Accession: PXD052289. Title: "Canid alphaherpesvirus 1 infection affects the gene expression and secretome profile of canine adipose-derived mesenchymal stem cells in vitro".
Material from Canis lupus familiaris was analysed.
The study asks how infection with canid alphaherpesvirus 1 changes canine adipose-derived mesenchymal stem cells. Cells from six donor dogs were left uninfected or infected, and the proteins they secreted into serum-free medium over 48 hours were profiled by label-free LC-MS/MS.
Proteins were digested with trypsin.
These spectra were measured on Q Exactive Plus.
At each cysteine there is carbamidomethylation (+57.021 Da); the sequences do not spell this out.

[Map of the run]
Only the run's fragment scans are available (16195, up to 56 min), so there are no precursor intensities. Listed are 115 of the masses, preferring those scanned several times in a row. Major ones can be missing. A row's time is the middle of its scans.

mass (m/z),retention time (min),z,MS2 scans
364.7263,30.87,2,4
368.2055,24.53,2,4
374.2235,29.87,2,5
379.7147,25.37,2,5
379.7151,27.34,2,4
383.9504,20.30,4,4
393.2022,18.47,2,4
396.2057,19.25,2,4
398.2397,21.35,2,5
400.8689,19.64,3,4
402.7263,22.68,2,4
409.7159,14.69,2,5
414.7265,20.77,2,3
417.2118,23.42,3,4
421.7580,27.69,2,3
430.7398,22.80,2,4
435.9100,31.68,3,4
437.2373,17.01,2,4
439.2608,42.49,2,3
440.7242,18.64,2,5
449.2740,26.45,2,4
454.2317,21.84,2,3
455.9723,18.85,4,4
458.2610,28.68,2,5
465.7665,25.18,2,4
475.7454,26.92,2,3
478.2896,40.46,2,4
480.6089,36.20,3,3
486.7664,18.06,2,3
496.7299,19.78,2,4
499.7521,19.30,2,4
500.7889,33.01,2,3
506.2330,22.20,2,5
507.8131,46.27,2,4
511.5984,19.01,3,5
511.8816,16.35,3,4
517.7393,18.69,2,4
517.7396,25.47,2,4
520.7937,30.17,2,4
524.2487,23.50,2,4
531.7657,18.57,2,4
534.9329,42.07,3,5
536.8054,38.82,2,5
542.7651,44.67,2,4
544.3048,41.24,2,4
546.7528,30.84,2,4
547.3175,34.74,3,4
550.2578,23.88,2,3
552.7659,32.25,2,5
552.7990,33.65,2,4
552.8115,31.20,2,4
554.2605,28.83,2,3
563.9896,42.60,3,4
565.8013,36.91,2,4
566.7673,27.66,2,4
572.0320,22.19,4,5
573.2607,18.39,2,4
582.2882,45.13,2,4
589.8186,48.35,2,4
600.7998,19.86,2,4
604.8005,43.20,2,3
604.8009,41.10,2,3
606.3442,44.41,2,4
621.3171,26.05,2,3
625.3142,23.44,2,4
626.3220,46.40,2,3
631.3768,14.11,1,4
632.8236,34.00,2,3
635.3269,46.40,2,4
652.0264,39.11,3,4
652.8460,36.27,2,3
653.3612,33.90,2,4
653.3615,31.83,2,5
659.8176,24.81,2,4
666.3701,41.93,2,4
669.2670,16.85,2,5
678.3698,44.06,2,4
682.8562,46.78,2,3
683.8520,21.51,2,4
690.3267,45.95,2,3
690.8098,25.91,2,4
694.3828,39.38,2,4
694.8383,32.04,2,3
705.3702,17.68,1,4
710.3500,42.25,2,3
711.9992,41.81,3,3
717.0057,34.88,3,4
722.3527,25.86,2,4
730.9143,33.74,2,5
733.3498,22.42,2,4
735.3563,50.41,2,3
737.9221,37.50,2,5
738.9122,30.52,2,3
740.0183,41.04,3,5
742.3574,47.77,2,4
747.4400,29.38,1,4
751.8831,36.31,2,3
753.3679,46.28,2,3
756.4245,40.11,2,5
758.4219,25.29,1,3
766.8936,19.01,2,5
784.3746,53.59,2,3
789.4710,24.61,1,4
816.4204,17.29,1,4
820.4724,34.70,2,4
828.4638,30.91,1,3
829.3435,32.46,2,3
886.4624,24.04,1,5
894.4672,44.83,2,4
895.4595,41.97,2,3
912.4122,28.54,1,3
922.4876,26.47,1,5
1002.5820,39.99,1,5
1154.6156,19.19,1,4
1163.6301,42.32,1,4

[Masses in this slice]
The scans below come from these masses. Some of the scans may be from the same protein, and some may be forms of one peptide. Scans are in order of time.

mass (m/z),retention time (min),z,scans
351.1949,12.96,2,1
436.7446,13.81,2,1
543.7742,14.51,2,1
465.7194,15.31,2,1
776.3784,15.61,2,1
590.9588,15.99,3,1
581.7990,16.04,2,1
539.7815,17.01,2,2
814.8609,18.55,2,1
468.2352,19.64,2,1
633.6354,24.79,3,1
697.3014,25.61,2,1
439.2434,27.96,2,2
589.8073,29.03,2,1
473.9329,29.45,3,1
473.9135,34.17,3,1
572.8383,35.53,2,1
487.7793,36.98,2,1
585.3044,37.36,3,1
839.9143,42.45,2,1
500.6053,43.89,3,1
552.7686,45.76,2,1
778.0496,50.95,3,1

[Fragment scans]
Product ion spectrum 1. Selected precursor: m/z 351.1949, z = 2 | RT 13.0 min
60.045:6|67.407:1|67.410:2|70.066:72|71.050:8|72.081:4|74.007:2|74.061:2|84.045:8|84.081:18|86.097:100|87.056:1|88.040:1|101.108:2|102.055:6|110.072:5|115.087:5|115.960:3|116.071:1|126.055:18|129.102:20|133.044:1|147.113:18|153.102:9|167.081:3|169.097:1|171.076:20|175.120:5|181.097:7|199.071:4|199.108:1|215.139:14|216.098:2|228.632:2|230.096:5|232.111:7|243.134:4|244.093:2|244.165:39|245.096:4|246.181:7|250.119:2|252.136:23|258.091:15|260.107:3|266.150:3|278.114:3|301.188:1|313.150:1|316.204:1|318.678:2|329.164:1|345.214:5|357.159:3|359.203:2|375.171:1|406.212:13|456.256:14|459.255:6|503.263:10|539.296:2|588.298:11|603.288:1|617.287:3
Matched peaks:
147.113  y1
244.165  y2
301.188  y3
459.255  y5
588.298  y6
243.134  b2
129.102  y1-H2O
215.139  a2
216.098  internal TGG
313.150  internal TGGP
70.066  immonium P
74.061  immonium T
84.045  immonium E-H2O
84.081  immonium K-NH3
86.097  immonium L/I
101.108  immonium K
102.055  immonium E
Peptide call: LETGGPK, probability 0.90
Protein: Coiled-coil domain containing 30 (CCDC30, A0A8C0S4J4)

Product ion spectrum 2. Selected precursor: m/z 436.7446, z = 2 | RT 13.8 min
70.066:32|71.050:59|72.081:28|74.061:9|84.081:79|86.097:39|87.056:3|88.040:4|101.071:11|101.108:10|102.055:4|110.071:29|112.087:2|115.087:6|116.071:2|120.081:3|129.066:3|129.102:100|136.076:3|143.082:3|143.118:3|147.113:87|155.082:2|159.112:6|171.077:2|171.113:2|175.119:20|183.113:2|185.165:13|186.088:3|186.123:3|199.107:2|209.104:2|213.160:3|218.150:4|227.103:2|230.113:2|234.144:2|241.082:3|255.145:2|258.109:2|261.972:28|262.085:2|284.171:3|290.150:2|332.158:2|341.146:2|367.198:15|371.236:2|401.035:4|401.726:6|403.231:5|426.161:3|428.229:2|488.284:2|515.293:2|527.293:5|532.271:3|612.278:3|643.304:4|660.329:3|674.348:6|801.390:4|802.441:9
Matched peaks:
147.113  y1
218.150  y2
403.231  y4
532.271  y5
660.329  y6
213.160  b2
129.102  y1-H2O
643.304  y6-NH3
185.165  a2
428.229  p-NH3^2
72.081  immonium V
84.081  immonium K-NH3
86.097  immonium L/I
101.071  immonium Q
101.108  immonium K
102.055  immonium E
Peptide call: VLQEGQAK, probability 0.98
Protein: Cation-independent mannose-6-phosphate receptor (IGF2R, B1H0W0)

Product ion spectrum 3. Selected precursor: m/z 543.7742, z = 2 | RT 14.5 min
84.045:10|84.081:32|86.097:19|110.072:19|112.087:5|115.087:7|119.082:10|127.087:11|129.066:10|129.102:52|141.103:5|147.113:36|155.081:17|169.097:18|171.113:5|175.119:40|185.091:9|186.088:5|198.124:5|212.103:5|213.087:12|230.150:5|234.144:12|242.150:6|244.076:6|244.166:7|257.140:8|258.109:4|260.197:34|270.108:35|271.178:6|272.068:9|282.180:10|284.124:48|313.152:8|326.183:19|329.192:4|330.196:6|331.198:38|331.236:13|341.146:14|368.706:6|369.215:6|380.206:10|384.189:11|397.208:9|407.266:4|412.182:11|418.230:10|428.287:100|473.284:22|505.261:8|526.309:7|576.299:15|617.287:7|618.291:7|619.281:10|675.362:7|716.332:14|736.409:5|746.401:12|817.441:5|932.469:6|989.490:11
Matched peaks:
147.113  y1
234.144  y2
331.198  y3
418.230  y4
505.261  y5
576.299  y6
675.362  y7
746.401  y8
817.441  y9
932.469  y10
989.490  y11
155.081  b2
270.108  b3
341.146  b4
412.182  b5
129.102  y1-H2O
127.087  a2
313.152  a4
384.189  a5
242.150  internal AAV
258.109  internal DAA
84.081  immonium K-NH3
Peptide call: PGDAAVASSPSK, probability 0.99
Protein: Myristoylated alanine-rich C-kinase substrate (A0A8C0MB33)

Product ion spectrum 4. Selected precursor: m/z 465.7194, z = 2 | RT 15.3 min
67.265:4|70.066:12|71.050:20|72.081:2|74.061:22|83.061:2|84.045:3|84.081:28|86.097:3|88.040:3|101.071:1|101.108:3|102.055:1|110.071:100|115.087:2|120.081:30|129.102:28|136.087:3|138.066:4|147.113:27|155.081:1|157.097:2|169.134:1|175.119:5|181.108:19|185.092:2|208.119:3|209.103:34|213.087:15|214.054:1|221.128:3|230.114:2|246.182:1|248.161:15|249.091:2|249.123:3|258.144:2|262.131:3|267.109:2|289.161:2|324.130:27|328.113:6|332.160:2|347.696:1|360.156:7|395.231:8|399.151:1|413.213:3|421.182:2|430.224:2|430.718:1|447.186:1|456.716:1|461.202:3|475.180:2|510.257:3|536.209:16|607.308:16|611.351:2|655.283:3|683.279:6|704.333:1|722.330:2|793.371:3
Matched peaks:
147.113  y1
248.161  y2
395.231  y3
510.257  y4
607.308  y5
722.330  y6
793.371  y7
209.103  b2
324.130  b3
421.182  b4
536.209  b5
683.279  b6
129.102  y1-H2O
181.108  a2
655.283  a6
456.716  p-H2O^2
185.092  internal DP-CO
213.087  internal DP
221.128  internal FT-CO
249.123  internal FT
328.113  internal DPN(deam)
360.156  internal PN(deam)F
399.151  internal ADPN(deam)
461.202  internal PN(deam)FT
475.180  internal DPN(deam)F
70.066  immonium P
74.061  immonium T
84.081  immonium K-NH3
88.040  immonium D
101.108  immonium K
110.071  immonium H
120.081  immonium F
Peptide call: HADPN(deam)FTK, probability 0.99
Protein: Inter-alpha-trypsin inhibitor heavy chain 2 (ITIH2, A0A8C0LRI0)

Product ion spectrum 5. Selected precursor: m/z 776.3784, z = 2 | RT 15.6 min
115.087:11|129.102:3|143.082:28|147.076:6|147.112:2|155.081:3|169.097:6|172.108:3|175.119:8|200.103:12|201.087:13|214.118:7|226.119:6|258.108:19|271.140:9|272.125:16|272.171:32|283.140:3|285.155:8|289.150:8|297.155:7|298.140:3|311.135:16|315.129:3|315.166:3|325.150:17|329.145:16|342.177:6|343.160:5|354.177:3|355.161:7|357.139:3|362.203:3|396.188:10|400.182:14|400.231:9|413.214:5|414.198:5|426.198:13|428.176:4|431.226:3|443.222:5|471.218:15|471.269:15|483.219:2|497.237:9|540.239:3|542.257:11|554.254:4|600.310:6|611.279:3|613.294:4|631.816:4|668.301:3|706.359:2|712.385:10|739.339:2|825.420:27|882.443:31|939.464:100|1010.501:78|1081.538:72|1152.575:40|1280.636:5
Matched peaks:
175.119  y1
272.171  y2
400.231  y3
471.269  y4
600.310  y5
825.420  y7
882.443  y8
939.464  y9
1010.501  y10
1081.538  y11
1152.575  y12
1280.636  y13
143.082  b2
272.125  b3
400.182  b4
471.218  b5
542.257  b6
613.294  b7
497.237  y10-NH3^2
631.816  y13-H2O^2
115.087  a2
443.222  a5
155.081  internal GP
172.108  internal QA-CO
200.103  internal QA
201.087  internal AE
214.118  internal AAA
226.119  internal PQ
258.108  internal EQ
271.140  internal QAA
283.140  internal GPQ
297.155  internal AQP
311.135  internal AEQ-H2O
329.145  internal AEQ
342.177  internal QAAA
355.161  internal PQE
426.198  internal PQEA
554.254  internal PQEAQ
Peptide call: AAEQAAAGGPQEAQPR, probability 0.99
Protein: Myristoylated alanine-rich C-kinase substrate (A0A8C0MB33)

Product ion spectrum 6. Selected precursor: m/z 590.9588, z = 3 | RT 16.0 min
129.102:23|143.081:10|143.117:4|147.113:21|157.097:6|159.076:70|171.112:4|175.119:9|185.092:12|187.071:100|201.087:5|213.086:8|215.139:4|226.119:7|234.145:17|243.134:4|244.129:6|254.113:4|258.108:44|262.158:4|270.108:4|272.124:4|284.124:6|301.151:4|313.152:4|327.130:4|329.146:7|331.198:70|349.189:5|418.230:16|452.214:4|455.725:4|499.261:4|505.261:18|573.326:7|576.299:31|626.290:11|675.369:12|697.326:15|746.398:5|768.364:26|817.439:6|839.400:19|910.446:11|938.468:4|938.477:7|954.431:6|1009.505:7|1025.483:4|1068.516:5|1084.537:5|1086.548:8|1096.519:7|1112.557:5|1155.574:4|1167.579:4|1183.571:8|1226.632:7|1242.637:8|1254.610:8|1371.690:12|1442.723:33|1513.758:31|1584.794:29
Compared with scan 3, the neutral mass is about 684.32 Da heavier. Shared peaks include scan 3's y2, y3, y4, y5, y6, y7, y8 and y9. Moved by the same mass: that scan's b2 to 839.400 (b9 here), b3 to 954.431 (b10 here).
Matched peaks:
147.113  y1
234.145  y2
331.198  y3
418.230  y4
505.261  y5
576.299  y6
675.369  y7
746.398  y8
817.439  y9
1086.548  y12
1242.637  y13
1371.690  y14
1442.723  y15
1513.758  y16
1584.794  y17
187.071  b2
258.108  b3
329.146  b4
839.400  b9
954.431  b10
129.102  y1-H2O
157.097  y3-H2O^2
244.129  y5-H2O^2
159.076  a2
301.151  a4
143.081  internal AA
143.117  internal AV-CO
171.112  internal AV
185.092  internal SP
201.087  internal EA
254.113  internal EAA-H2O
270.108  internal PGD
272.124  internal EAA
Peptide call: GEAAAERPGDAAVASSPSK, probability 0.99
Protein: Myristoylated alanine-rich C-kinase substrate (A0A8C0MB33)

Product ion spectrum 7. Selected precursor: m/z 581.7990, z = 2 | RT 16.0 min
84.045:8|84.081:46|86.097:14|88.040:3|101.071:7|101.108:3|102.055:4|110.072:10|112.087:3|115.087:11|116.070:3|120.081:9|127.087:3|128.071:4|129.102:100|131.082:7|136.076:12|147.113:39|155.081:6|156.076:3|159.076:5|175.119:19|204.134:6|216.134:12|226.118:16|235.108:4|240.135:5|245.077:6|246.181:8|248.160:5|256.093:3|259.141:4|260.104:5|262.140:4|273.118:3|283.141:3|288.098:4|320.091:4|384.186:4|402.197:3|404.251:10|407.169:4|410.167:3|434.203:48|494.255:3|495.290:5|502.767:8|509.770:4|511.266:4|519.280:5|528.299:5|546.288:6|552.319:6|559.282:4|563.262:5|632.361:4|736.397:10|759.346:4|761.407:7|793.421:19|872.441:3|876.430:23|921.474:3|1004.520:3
Matched peaks:
147.113  y1
246.181  y2
404.251  y4
519.280  y5
632.361  y6
761.407  y7
876.430  y8
1004.520  y9
502.767  y9^2
546.288  y10^2
159.076  b2
402.197  b4
759.346  b7
129.102  y1-H2O
494.255  y9-NH3^2
384.186  b4-H2O
131.082  a2
84.045  immonium E-H2O
84.081  immonium K-NH3
86.097  immonium L/I
88.040  immonium D
101.108  immonium K
102.055  immonium E
Peptide call: ASKDEIDSAVK, probability 0.99
Protein: Tryptophan--tRNA ligase, cytoplasmic (WARS1, A0A8C0MJL8)

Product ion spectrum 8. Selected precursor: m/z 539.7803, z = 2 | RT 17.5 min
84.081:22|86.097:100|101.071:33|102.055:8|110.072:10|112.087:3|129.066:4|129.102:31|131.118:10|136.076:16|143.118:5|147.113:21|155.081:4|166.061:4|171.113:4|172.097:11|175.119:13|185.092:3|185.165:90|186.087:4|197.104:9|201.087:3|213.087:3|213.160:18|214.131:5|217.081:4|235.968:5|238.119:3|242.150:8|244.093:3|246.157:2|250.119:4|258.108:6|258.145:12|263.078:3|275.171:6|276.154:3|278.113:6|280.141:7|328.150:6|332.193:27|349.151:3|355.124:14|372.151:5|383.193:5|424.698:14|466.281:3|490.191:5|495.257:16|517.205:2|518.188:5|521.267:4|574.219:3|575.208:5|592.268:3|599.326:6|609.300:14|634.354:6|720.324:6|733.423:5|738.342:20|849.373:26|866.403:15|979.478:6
Matched peaks:
147.113  y1
275.171  y2
332.193  y3
495.257  y4
609.300  y5
738.342  y6
866.403  y7
979.478  y8
213.160  b2
129.102  y1-H2O
258.145  y2-NH3
592.268  y5-NH3
720.324  y6-H2O
849.373  y7-NH3
424.698  y7-H2O^2
185.165  a2
186.087  internal GQ
242.150  internal LQ
244.093  internal EN
250.119  internal NY-CO
258.108  internal QE
278.113  internal NY
349.151  internal YGQ
372.151  internal QEN
84.081  immonium K-NH3
86.097  immonium L/I
101.071  immonium Q
102.055  immonium E
136.076  immonium Y
Peptide call: VLQENYGQK, probability 0.99
Protein: Farnesyl pyrophosphate synthase (FDPS, A0A8C0PL88)

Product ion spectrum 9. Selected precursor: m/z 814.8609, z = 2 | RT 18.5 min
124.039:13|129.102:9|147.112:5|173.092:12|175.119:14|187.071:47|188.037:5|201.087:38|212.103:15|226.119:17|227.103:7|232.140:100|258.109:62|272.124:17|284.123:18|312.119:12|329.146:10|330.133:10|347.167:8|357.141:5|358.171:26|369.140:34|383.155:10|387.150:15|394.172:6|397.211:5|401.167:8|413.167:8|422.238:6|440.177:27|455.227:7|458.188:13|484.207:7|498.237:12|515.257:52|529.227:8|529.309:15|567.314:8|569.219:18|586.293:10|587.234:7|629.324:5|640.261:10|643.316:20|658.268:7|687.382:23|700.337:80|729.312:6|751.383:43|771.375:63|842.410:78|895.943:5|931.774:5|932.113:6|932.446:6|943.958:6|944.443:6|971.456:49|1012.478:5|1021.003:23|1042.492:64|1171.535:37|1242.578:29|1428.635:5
Matched peaks:
175.119  y1
232.140  y2
347.167  y3
515.257  y5
586.293  y6
643.316  y7
700.337  y8
771.375  y9
842.410  y10
971.456  y11
1042.492  y12
1171.535  y13
1242.578  y14
1428.635  y16
201.087  b2
258.109  b3
387.150  b4
458.188  b5
587.234  b6
658.268  b7
369.140  b4-H2O
440.177  b5-H2O
569.219  b6-H2O
640.261  b7-H2O
173.092  a2
187.071  internal GE
226.119  internal GAP
272.124  internal AEA
284.123  internal PAD
329.146  internal AGEA
401.167  internal EAEA
Peptide call: EAGEAEAEAAGGAPADGR, probability 0.99
Protein: Myristoylated alanine-rich C-kinase substrate (A0A8C0MB33)

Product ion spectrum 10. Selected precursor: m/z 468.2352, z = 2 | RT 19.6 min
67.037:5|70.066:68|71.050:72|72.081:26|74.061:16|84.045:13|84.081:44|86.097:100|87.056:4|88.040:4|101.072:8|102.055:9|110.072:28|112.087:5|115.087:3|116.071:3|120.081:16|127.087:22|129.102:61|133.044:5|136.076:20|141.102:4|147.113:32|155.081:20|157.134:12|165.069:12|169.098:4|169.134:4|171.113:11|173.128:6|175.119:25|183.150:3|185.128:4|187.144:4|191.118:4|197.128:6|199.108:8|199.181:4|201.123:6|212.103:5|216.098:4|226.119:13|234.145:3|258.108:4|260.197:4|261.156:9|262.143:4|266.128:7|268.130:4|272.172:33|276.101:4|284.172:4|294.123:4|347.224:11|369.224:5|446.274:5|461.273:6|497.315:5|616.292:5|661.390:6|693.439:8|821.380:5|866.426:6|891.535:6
Matched peaks: nothing assigned
Peptide call: not identified

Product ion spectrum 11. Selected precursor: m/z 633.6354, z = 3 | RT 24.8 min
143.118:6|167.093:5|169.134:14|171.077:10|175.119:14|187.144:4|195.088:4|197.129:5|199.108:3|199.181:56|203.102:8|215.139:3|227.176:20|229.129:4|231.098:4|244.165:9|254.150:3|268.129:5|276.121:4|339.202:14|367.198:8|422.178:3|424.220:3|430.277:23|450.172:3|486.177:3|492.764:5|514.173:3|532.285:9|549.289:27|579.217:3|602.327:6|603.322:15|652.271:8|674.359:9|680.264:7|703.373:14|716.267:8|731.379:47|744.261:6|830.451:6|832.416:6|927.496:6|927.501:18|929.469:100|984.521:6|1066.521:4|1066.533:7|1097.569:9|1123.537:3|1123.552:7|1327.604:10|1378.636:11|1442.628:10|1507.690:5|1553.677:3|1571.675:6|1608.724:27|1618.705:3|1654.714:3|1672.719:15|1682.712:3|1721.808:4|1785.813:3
Matched peaks:
175.119  y1
430.277  y4
602.327  y6
703.373  y7
832.416  y8
929.469  y9
1066.533  y10
1123.552  y11
1327.604  y13
1442.628  y14
1571.675  y15
1672.719  y16
1785.813  y17
227.176  b2
229.129  y2-NH3
1378.636  y14-CH4SO
1553.677  y15-H2O
1608.724  y16-CH4SO
1654.714  y16-H2O
1721.808  y17-CH4SO
199.181  a2
167.093  internal GH-CO
187.144  internal LT-CO
195.088  internal GH
197.129  internal LT-H2O
203.102  internal TE-CO
215.139  internal LT
231.098  internal TE
Peptide call: ILTEDGM(ox)GHPETGDAIAR, probability 0.99
Protein: Farnesyl pyrophosphate synthase (FDPS, A0A8C0PL88)

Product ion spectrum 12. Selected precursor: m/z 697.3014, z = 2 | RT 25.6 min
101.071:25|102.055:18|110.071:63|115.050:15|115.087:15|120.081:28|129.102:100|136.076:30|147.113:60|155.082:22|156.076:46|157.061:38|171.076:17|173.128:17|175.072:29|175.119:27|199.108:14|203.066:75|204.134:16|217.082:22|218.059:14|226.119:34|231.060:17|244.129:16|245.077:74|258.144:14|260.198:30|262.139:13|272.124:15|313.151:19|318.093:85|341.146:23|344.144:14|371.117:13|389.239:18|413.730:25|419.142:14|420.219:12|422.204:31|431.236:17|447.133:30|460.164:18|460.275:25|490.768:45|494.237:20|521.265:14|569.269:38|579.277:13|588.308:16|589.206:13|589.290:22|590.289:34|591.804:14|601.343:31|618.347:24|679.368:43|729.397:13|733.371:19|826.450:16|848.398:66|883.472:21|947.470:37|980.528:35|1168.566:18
Matched peaks:
147.113  y1
260.198  y2
389.239  y3
460.275  y4
618.347  y6
733.371  y7
848.398  y8
947.470  y9
203.066  b2
318.093  b3
447.133  b4
129.102  y1-H2O
175.072  a2
419.142  a4
272.124  internal AAE
344.144  internal DEV
102.055  immonium E
Peptide call: SDDEVDDSAAELK, probability 0.99
Protein: Collagen alpha-3(VI) chain (COL6A3, A0A8I3Q026)

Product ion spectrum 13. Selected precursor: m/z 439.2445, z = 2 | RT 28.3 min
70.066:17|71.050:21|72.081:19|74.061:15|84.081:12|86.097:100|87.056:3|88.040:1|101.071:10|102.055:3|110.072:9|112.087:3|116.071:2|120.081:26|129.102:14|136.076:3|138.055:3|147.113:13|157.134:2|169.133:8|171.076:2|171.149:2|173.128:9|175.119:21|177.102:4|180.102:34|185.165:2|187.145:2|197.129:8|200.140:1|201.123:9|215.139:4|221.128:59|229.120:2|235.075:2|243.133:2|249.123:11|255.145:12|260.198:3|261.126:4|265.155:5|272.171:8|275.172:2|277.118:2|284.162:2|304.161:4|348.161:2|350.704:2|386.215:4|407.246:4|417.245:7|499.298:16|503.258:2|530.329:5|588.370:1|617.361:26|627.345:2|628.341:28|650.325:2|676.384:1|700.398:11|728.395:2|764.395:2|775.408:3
Matched peaks:
175.119  y1
304.161  y2
417.245  y3
530.329  y4
617.361  y5
764.395  y6
261.126  b2
348.161  b3
700.398  y6-CH4SO
197.129  b2-CH4SO
284.162  b3-CH4SO
407.246  p-CH4SO^2
86.097  immonium L/I
102.055  immonium E
112.087  immonium R-NH3
Peptide call: LM(ox)SLIER, probability 0.99
Protein: Farnesyl pyrophosphate synthase (FDPS, A0A8C0PL88)
Likely interfering peptide: TFEINPR, 2+, precursor 438.73. Ions: b2 249.123, y2 272.171, y3 386.215, y4 499.298, y5 628.341, y6 775.408

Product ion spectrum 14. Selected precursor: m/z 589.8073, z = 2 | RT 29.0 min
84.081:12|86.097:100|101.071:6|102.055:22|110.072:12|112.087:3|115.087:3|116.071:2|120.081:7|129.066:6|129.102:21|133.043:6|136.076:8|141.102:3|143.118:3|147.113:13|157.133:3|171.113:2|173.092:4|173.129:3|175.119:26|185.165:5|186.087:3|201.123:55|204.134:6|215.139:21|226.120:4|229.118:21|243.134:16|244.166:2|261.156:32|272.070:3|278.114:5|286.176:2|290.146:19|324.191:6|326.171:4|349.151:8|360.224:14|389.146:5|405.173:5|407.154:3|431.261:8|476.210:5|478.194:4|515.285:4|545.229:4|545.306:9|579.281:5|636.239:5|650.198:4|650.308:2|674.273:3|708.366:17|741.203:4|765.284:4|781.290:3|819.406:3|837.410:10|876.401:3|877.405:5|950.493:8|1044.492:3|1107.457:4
Matched peaks:
147.113  y1
204.134  y2
261.156  y3
360.224  y4
431.261  y5
545.306  y6
708.366  y7
837.410  y8
950.493  y9
229.118  b2
129.102  y1-H2O
819.406  y8-H2O
324.191  b3-H2O
102.055  a1
201.123  a2
143.118  internal AV-CO
171.113  internal AV
186.087  internal NA
215.139  internal LE-CO
243.134  internal LE
278.114  internal YN
349.151  internal YNA
389.146  internal EYN-H2O
407.154  internal EYN
478.194  internal EYNA
84.081  immonium K-NH3
86.097  immonium L/I
136.076  immonium Y
Peptide call: EVLEYNAVGGK, probability 0.99
Protein: Farnesyl pyrophosphate synthase (FDPS, A0A8C0PL88)

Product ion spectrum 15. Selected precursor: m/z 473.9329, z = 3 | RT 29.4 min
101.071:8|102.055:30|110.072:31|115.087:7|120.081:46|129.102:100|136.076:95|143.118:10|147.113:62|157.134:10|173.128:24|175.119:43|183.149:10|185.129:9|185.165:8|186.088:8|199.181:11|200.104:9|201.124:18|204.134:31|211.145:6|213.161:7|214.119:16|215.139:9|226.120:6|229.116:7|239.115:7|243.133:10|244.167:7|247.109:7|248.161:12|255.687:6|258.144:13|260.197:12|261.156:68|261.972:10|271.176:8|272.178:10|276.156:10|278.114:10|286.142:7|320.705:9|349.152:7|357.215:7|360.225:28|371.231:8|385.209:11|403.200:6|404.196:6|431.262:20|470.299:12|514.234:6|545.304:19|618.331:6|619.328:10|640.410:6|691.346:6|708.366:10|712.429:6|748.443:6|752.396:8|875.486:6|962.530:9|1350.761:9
Compared with scan 14, the neutral mass is about 241.18 Da heavier. The peaks in common include that scan's y1, y2, y3, y4, y5, y6 and y7. Shifted by that mass: scan 14's b2 to 470.299 (b4 here).
Matched peaks:
147.113  y1
204.134  y2
261.156  y3
360.225  y4
431.262  y5
545.304  y6
708.366  y7
371.231  b3
470.299  b4
712.429  b6
875.486  b7
129.102  y1-H2O
691.346  y7-NH3
214.119  internal VGG
349.152  internal YNA
357.215  internal KEV
102.055  immonium E
136.076  immonium Y
Peptide call: LKEVLEYNAVGGK, probability 0.99
Protein: Farnesyl pyrophosphate synthase (FDPS, A0A8C0PL88)

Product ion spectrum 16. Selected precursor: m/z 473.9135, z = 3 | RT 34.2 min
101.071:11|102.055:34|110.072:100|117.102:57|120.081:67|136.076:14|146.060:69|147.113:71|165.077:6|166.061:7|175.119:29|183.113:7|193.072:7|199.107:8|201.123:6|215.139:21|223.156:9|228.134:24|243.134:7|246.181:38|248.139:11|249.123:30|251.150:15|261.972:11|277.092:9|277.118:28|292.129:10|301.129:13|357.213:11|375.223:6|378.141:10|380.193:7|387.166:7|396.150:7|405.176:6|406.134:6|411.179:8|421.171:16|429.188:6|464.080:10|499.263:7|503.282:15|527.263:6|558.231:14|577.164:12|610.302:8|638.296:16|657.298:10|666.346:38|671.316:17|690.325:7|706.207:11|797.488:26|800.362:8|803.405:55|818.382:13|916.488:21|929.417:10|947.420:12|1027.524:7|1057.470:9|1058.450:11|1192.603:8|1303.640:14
Matched peaks:
147.113  y1
246.181  y2
375.223  y3
503.282  y4
666.346  y5
803.405  y6
916.488  y7
1192.603  y9
228.134  b2
357.213  y3-H2O
1027.524  y8-H2O
1303.640  y10-NH3
215.139  internal EL-CO
223.156  internal LH-CO
243.134  internal EL
249.123  internal FE-CO
251.150  internal LH
277.118  internal FE
292.129  internal YQ
301.129  internal HY
380.193  internal ELH
387.166  internal QFE-H2O
405.176  internal QFE
421.171  internal YQE
429.188  internal HYQ
527.263  internal FELH
558.231  internal HYQE
101.071  immonium Q
102.055  immonium E
110.072  immonium H
120.081  immonium F
136.076  immonium Y
Peptide call: VQFELHYQEVK, probability 0.99
Protein: Inter-alpha-trypsin inhibitor heavy chain 2 (ITIH2, A0A8C0LRI0)

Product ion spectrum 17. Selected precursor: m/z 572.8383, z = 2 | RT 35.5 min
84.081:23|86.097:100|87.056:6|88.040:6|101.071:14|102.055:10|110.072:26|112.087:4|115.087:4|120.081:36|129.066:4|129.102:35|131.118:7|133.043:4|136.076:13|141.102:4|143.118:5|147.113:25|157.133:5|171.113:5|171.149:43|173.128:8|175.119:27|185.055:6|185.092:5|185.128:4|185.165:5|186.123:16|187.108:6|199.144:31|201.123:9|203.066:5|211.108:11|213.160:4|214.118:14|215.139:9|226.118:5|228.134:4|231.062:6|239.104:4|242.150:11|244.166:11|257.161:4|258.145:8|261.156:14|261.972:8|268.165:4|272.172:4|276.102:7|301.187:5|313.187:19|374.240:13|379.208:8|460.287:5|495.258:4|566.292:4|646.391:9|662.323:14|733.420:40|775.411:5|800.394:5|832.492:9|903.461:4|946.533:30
Matched peaks:
175.119  y1
460.287  y4
646.391  y6
733.420  y7
832.492  y8
946.533  y9
199.144  b2
313.187  b3
257.161  y2-NH3
171.149  a2
87.056  immonium N
112.087  immonium R-NH3
Peptide call: VVNVSSVVSVR, probability 0.99
Protein: Carbonyl reductase [NADPH] 1 (A0A8C0PH65)

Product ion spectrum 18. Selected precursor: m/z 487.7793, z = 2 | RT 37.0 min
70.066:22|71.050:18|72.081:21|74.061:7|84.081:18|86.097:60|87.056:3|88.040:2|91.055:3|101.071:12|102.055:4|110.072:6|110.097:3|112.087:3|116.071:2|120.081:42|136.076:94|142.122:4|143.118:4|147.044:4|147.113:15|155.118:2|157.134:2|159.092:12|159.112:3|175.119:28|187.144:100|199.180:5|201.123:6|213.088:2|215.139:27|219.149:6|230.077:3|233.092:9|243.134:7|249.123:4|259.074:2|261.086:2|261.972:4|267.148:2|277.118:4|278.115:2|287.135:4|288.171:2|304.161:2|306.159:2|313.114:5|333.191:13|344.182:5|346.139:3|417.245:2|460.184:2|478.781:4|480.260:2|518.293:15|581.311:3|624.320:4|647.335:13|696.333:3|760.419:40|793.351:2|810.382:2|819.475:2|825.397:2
Matched peaks:
175.119  y1
304.161  y2
417.245  y3
518.293  y4
647.335  y5
760.419  y6
215.139  b2
287.135  y2-NH3
74.061  a1
187.144  a2
243.134  internal LE
344.182  internal LET
86.097  immonium L/I
102.055  immonium E
112.087  immonium R-NH3
Peptide call: TILETIER, probability 0.99
Protein: threonine--tRNA ligase (TARS1, A0A8P0TGA2)

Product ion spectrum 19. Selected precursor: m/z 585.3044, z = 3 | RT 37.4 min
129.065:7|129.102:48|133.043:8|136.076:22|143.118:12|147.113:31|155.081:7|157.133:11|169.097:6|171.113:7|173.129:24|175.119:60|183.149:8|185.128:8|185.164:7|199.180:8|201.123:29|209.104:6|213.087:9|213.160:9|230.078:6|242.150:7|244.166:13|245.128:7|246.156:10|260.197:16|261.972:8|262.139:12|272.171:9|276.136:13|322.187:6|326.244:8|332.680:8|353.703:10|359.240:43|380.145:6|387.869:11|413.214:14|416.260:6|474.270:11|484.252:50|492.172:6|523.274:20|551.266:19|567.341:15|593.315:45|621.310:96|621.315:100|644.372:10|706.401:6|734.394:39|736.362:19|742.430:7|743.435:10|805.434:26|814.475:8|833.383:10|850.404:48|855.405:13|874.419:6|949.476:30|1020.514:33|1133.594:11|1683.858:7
Matched peaks: nothing assigned
Peptide call: none found

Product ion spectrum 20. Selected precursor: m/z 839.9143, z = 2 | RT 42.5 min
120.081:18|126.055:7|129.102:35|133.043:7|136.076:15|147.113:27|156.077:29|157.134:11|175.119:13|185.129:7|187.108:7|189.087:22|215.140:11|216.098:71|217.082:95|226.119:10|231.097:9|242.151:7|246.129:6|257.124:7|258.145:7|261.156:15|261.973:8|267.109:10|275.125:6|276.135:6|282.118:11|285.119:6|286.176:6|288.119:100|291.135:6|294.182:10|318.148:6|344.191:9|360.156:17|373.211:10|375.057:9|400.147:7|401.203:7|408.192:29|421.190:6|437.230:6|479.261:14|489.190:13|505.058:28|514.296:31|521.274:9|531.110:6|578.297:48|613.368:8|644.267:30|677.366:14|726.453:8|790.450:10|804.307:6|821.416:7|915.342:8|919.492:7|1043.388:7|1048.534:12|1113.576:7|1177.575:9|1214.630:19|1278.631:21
Matched peaks:
147.113  y1
261.156  y2
408.192  y3
521.274  y4
578.297  y5
677.366  y6
790.450  y7
919.492  y8
1048.534  y9
1177.575  y10
1278.631  y11
217.082  b2
288.119  b3
401.203  b4
129.102  y1-H2O
344.191  y3-CH4SO
514.296  y5-CH4SO
613.368  y6-CH4SO
726.453  y7-CH4SO
1113.576  y10-CH4SO
1214.630  y11-CH4SO
189.087  a2
373.211  a4
157.134  internal AI-CO
185.129  internal AI
215.140  internal IT
231.097  internal TE
286.176  internal AIT
318.148  internal GLM(ox)
Peptide call: SEAITEEELVGLM(ox)NK, probability 0.99
Protein: Carbonyl reductase [NADPH] 1 (A0A8C0PH65)

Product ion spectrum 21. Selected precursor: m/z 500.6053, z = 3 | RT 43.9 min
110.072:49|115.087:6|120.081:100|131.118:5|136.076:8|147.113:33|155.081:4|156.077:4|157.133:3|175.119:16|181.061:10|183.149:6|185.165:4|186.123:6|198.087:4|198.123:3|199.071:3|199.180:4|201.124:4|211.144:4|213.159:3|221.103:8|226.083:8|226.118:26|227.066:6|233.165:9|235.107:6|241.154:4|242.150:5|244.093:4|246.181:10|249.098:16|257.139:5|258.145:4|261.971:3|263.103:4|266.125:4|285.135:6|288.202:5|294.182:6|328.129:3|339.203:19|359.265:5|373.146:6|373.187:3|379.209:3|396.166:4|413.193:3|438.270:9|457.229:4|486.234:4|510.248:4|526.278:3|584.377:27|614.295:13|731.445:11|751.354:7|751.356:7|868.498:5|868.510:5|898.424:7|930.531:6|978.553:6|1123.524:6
Matched peaks:
147.113  y1
246.181  y2
359.265  y3
584.377  y5
731.445  y6
868.498  y7
244.093  b2
226.083  b2-H2O
227.066  b2-NH3
373.146  b3-H2O
486.234  b4-H2O
614.295  b5-H2O
751.354  b6-H2O
898.424  b7-H2O
1123.524  b9-H2O
185.165  internal IV-CO
198.123  internal PQ-CO
213.159  internal IV
226.118  internal PQ
235.107  internal DF-CO
242.150  internal IQ
257.139  internal HF-CO
263.103  internal DF
266.125  internal QH
285.135  internal HF
339.203  internal PQI
373.187  internal FPQ
379.209  internal IQH
413.193  internal QHF
438.270  internal PQIV
510.248  internal QHFP
526.278  internal FIQH
110.072  immonium H
120.081  immonium F
Peptide call: QDFIQHFPQIVK, probability 0.99
Protein: Farnesyl pyrophosphate synthase (FDPS, A0A8C0PL88)

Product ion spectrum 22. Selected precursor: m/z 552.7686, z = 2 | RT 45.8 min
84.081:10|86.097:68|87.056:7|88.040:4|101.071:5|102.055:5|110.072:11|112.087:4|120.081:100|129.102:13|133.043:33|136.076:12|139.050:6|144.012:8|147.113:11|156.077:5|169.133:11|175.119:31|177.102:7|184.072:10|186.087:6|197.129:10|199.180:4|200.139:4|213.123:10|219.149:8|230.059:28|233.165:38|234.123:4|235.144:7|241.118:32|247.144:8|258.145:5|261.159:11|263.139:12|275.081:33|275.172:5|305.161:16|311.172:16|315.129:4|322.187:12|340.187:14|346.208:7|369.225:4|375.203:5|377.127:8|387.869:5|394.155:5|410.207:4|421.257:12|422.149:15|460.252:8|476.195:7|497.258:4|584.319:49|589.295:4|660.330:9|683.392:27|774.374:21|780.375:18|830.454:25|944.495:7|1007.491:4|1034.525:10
Matched peaks:
175.119  y1
322.187  y2
421.257  y3
584.319  y4
683.392  y5
830.454  y6
944.495  y7
275.081  b2
422.149  b3
305.161  y2-NH3
133.043  a1
394.155  a3
219.149  internal FV-CO
235.144  internal VY-CO
247.144  internal FV
263.139  internal VY
410.207  internal FVY
87.056  immonium N
112.087  immonium R-NH3
120.081  immonium F
136.076  immonium Y
Peptide call: CNFVYVFR, probability 0.99
Protein: Transmembrane glycoprotein NMB (LOC119868892, A0A8C0PKR3)

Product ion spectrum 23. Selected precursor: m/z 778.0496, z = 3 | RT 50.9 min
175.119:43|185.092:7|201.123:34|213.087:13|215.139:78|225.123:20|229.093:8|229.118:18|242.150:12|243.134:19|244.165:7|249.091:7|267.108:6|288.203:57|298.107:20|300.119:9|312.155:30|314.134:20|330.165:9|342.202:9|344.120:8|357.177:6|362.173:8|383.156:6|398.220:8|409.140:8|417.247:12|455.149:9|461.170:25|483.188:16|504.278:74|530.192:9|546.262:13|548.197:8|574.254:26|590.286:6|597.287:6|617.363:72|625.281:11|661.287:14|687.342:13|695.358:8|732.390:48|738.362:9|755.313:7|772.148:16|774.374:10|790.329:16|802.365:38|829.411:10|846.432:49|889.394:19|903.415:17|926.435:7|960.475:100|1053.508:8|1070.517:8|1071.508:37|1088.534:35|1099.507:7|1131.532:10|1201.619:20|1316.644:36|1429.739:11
Matched peaks:
175.119  y1
288.203  y2
417.247  y3
504.278  y4
617.363  y5
732.390  y6
846.432  y7
960.475  y8
1088.534  y9
1201.619  y10
1316.644  y11
1429.739  y12
243.134  b2
330.165  b3
790.329  b7
903.415  b8
1131.532  b10
829.411  y7-NH3
1070.517  y9-H2O
1071.508  y9-NH3
225.123  b2-H2O
312.155  b3-H2O
625.281  b6-H2O
215.139  a2
185.092  internal SP
201.123  internal IS
213.087  internal PD
229.093  internal NN
229.118  internal LD
242.150  internal LQ
249.091  internal TM(ox)
300.119  internal SPD
314.134  internal PDT
342.202  internal LLD
344.120  internal NND
357.177  internal DLQ
362.173  internal TM(ox)L
461.170  internal PDTM(ox)
574.254  internal PDTM(ox)L
687.342  internal PDTM(ox)LL
Peptide call: EISPDTM(ox)LLDLQNNDISELR, probability 0.99
Protein: Biglycan (BGN, O02678)

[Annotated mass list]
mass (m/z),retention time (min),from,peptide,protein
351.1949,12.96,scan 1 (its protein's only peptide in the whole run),LETGGPK,CCDC30 (rests on one peptide)
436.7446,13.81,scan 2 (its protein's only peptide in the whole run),VLQEGQAK,IGF2R (rests on one peptide)
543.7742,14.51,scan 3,PGDAAVASSPSK,Myristoylated alanine-rich C-kinase substrate (A0A8C0MB33)
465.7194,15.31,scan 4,HADPN(deam)FTK,ITIH2
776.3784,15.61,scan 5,AAEQAAAGGPQEAQPR,Myristoylated alanine-rich C-kinase substrate (A0A8C0MB33)
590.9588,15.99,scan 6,GEAAAERPGDAAVASSPSK,Myristoylated alanine-rich C-kinase substrate (A0A8C0MB33)
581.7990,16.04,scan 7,ASKDEIDSAVK,WARS1
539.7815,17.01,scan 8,VLQENYGQK,FDPS
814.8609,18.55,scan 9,EAGEAEAEAAGGAPADGR,Myristoylated alanine-rich C-kinase substrate (A0A8C0MB33)
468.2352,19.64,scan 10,not assigned,-
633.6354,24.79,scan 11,ILTEDGM(ox)GHPETGDAIAR,FDPS
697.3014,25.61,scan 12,SDDEVDDSAAELK,COL6A3
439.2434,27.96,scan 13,LM(ox)SLIER,FDPS
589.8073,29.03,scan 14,EVLEYNAVGGK,FDPS
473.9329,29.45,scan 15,LKEVLEYNAVGGK,FDPS
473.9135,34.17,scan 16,VQFELHYQEVK,ITIH2
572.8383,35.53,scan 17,VVNVSSVVSVR,Carbonyl reductase [NADPH] 1 (A0A8C0PH65)
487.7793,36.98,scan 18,TILETIER,TARS1
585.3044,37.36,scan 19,not assigned,-
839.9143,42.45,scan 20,SEAITEEELVGLM(ox)NK,Carbonyl reductase [NADPH] 1 (A0A8C0PH65)
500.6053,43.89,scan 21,QDFIQHFPQIVK,FDPS
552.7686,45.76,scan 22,CNFVYVFR,Transmembrane glycoprotein NMB (A0A8C0PKR3)
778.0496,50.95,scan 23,EISPDTM(ox)LLDLQNNDISELR,BGN

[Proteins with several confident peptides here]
- Scans 3, 5, 6 and 9: 4 peptides of Myristoylated alanine-rich C-kinase substrate (A0A8C0MB33). These scans cover residues 12-30, 186-203 and 250-265 of its 404 residues.
- Scans 4 and 16: 2 peptides of Inter-alpha-trypsin inhibitor heavy chain 2 (ITIH2, A0A8C0LRI0). These scans cover residues 177-187 and 574-581 of its 946 residues.
- Scans 8, 11, 13, 14, 15 and 21: 6 peptides of Farnesyl pyrophosphate synthase (FDPS, A0A8C0PL88). These scans cover residues 82-124, 352-360 and 392-398 of its 420 residues.
- Scans 17 and 20: 2 peptides of Carbonyl reductase [NADPH] 1 (A0A8C0PH65). These scans cover residues 135-145 and 160-174 of its 552 residues.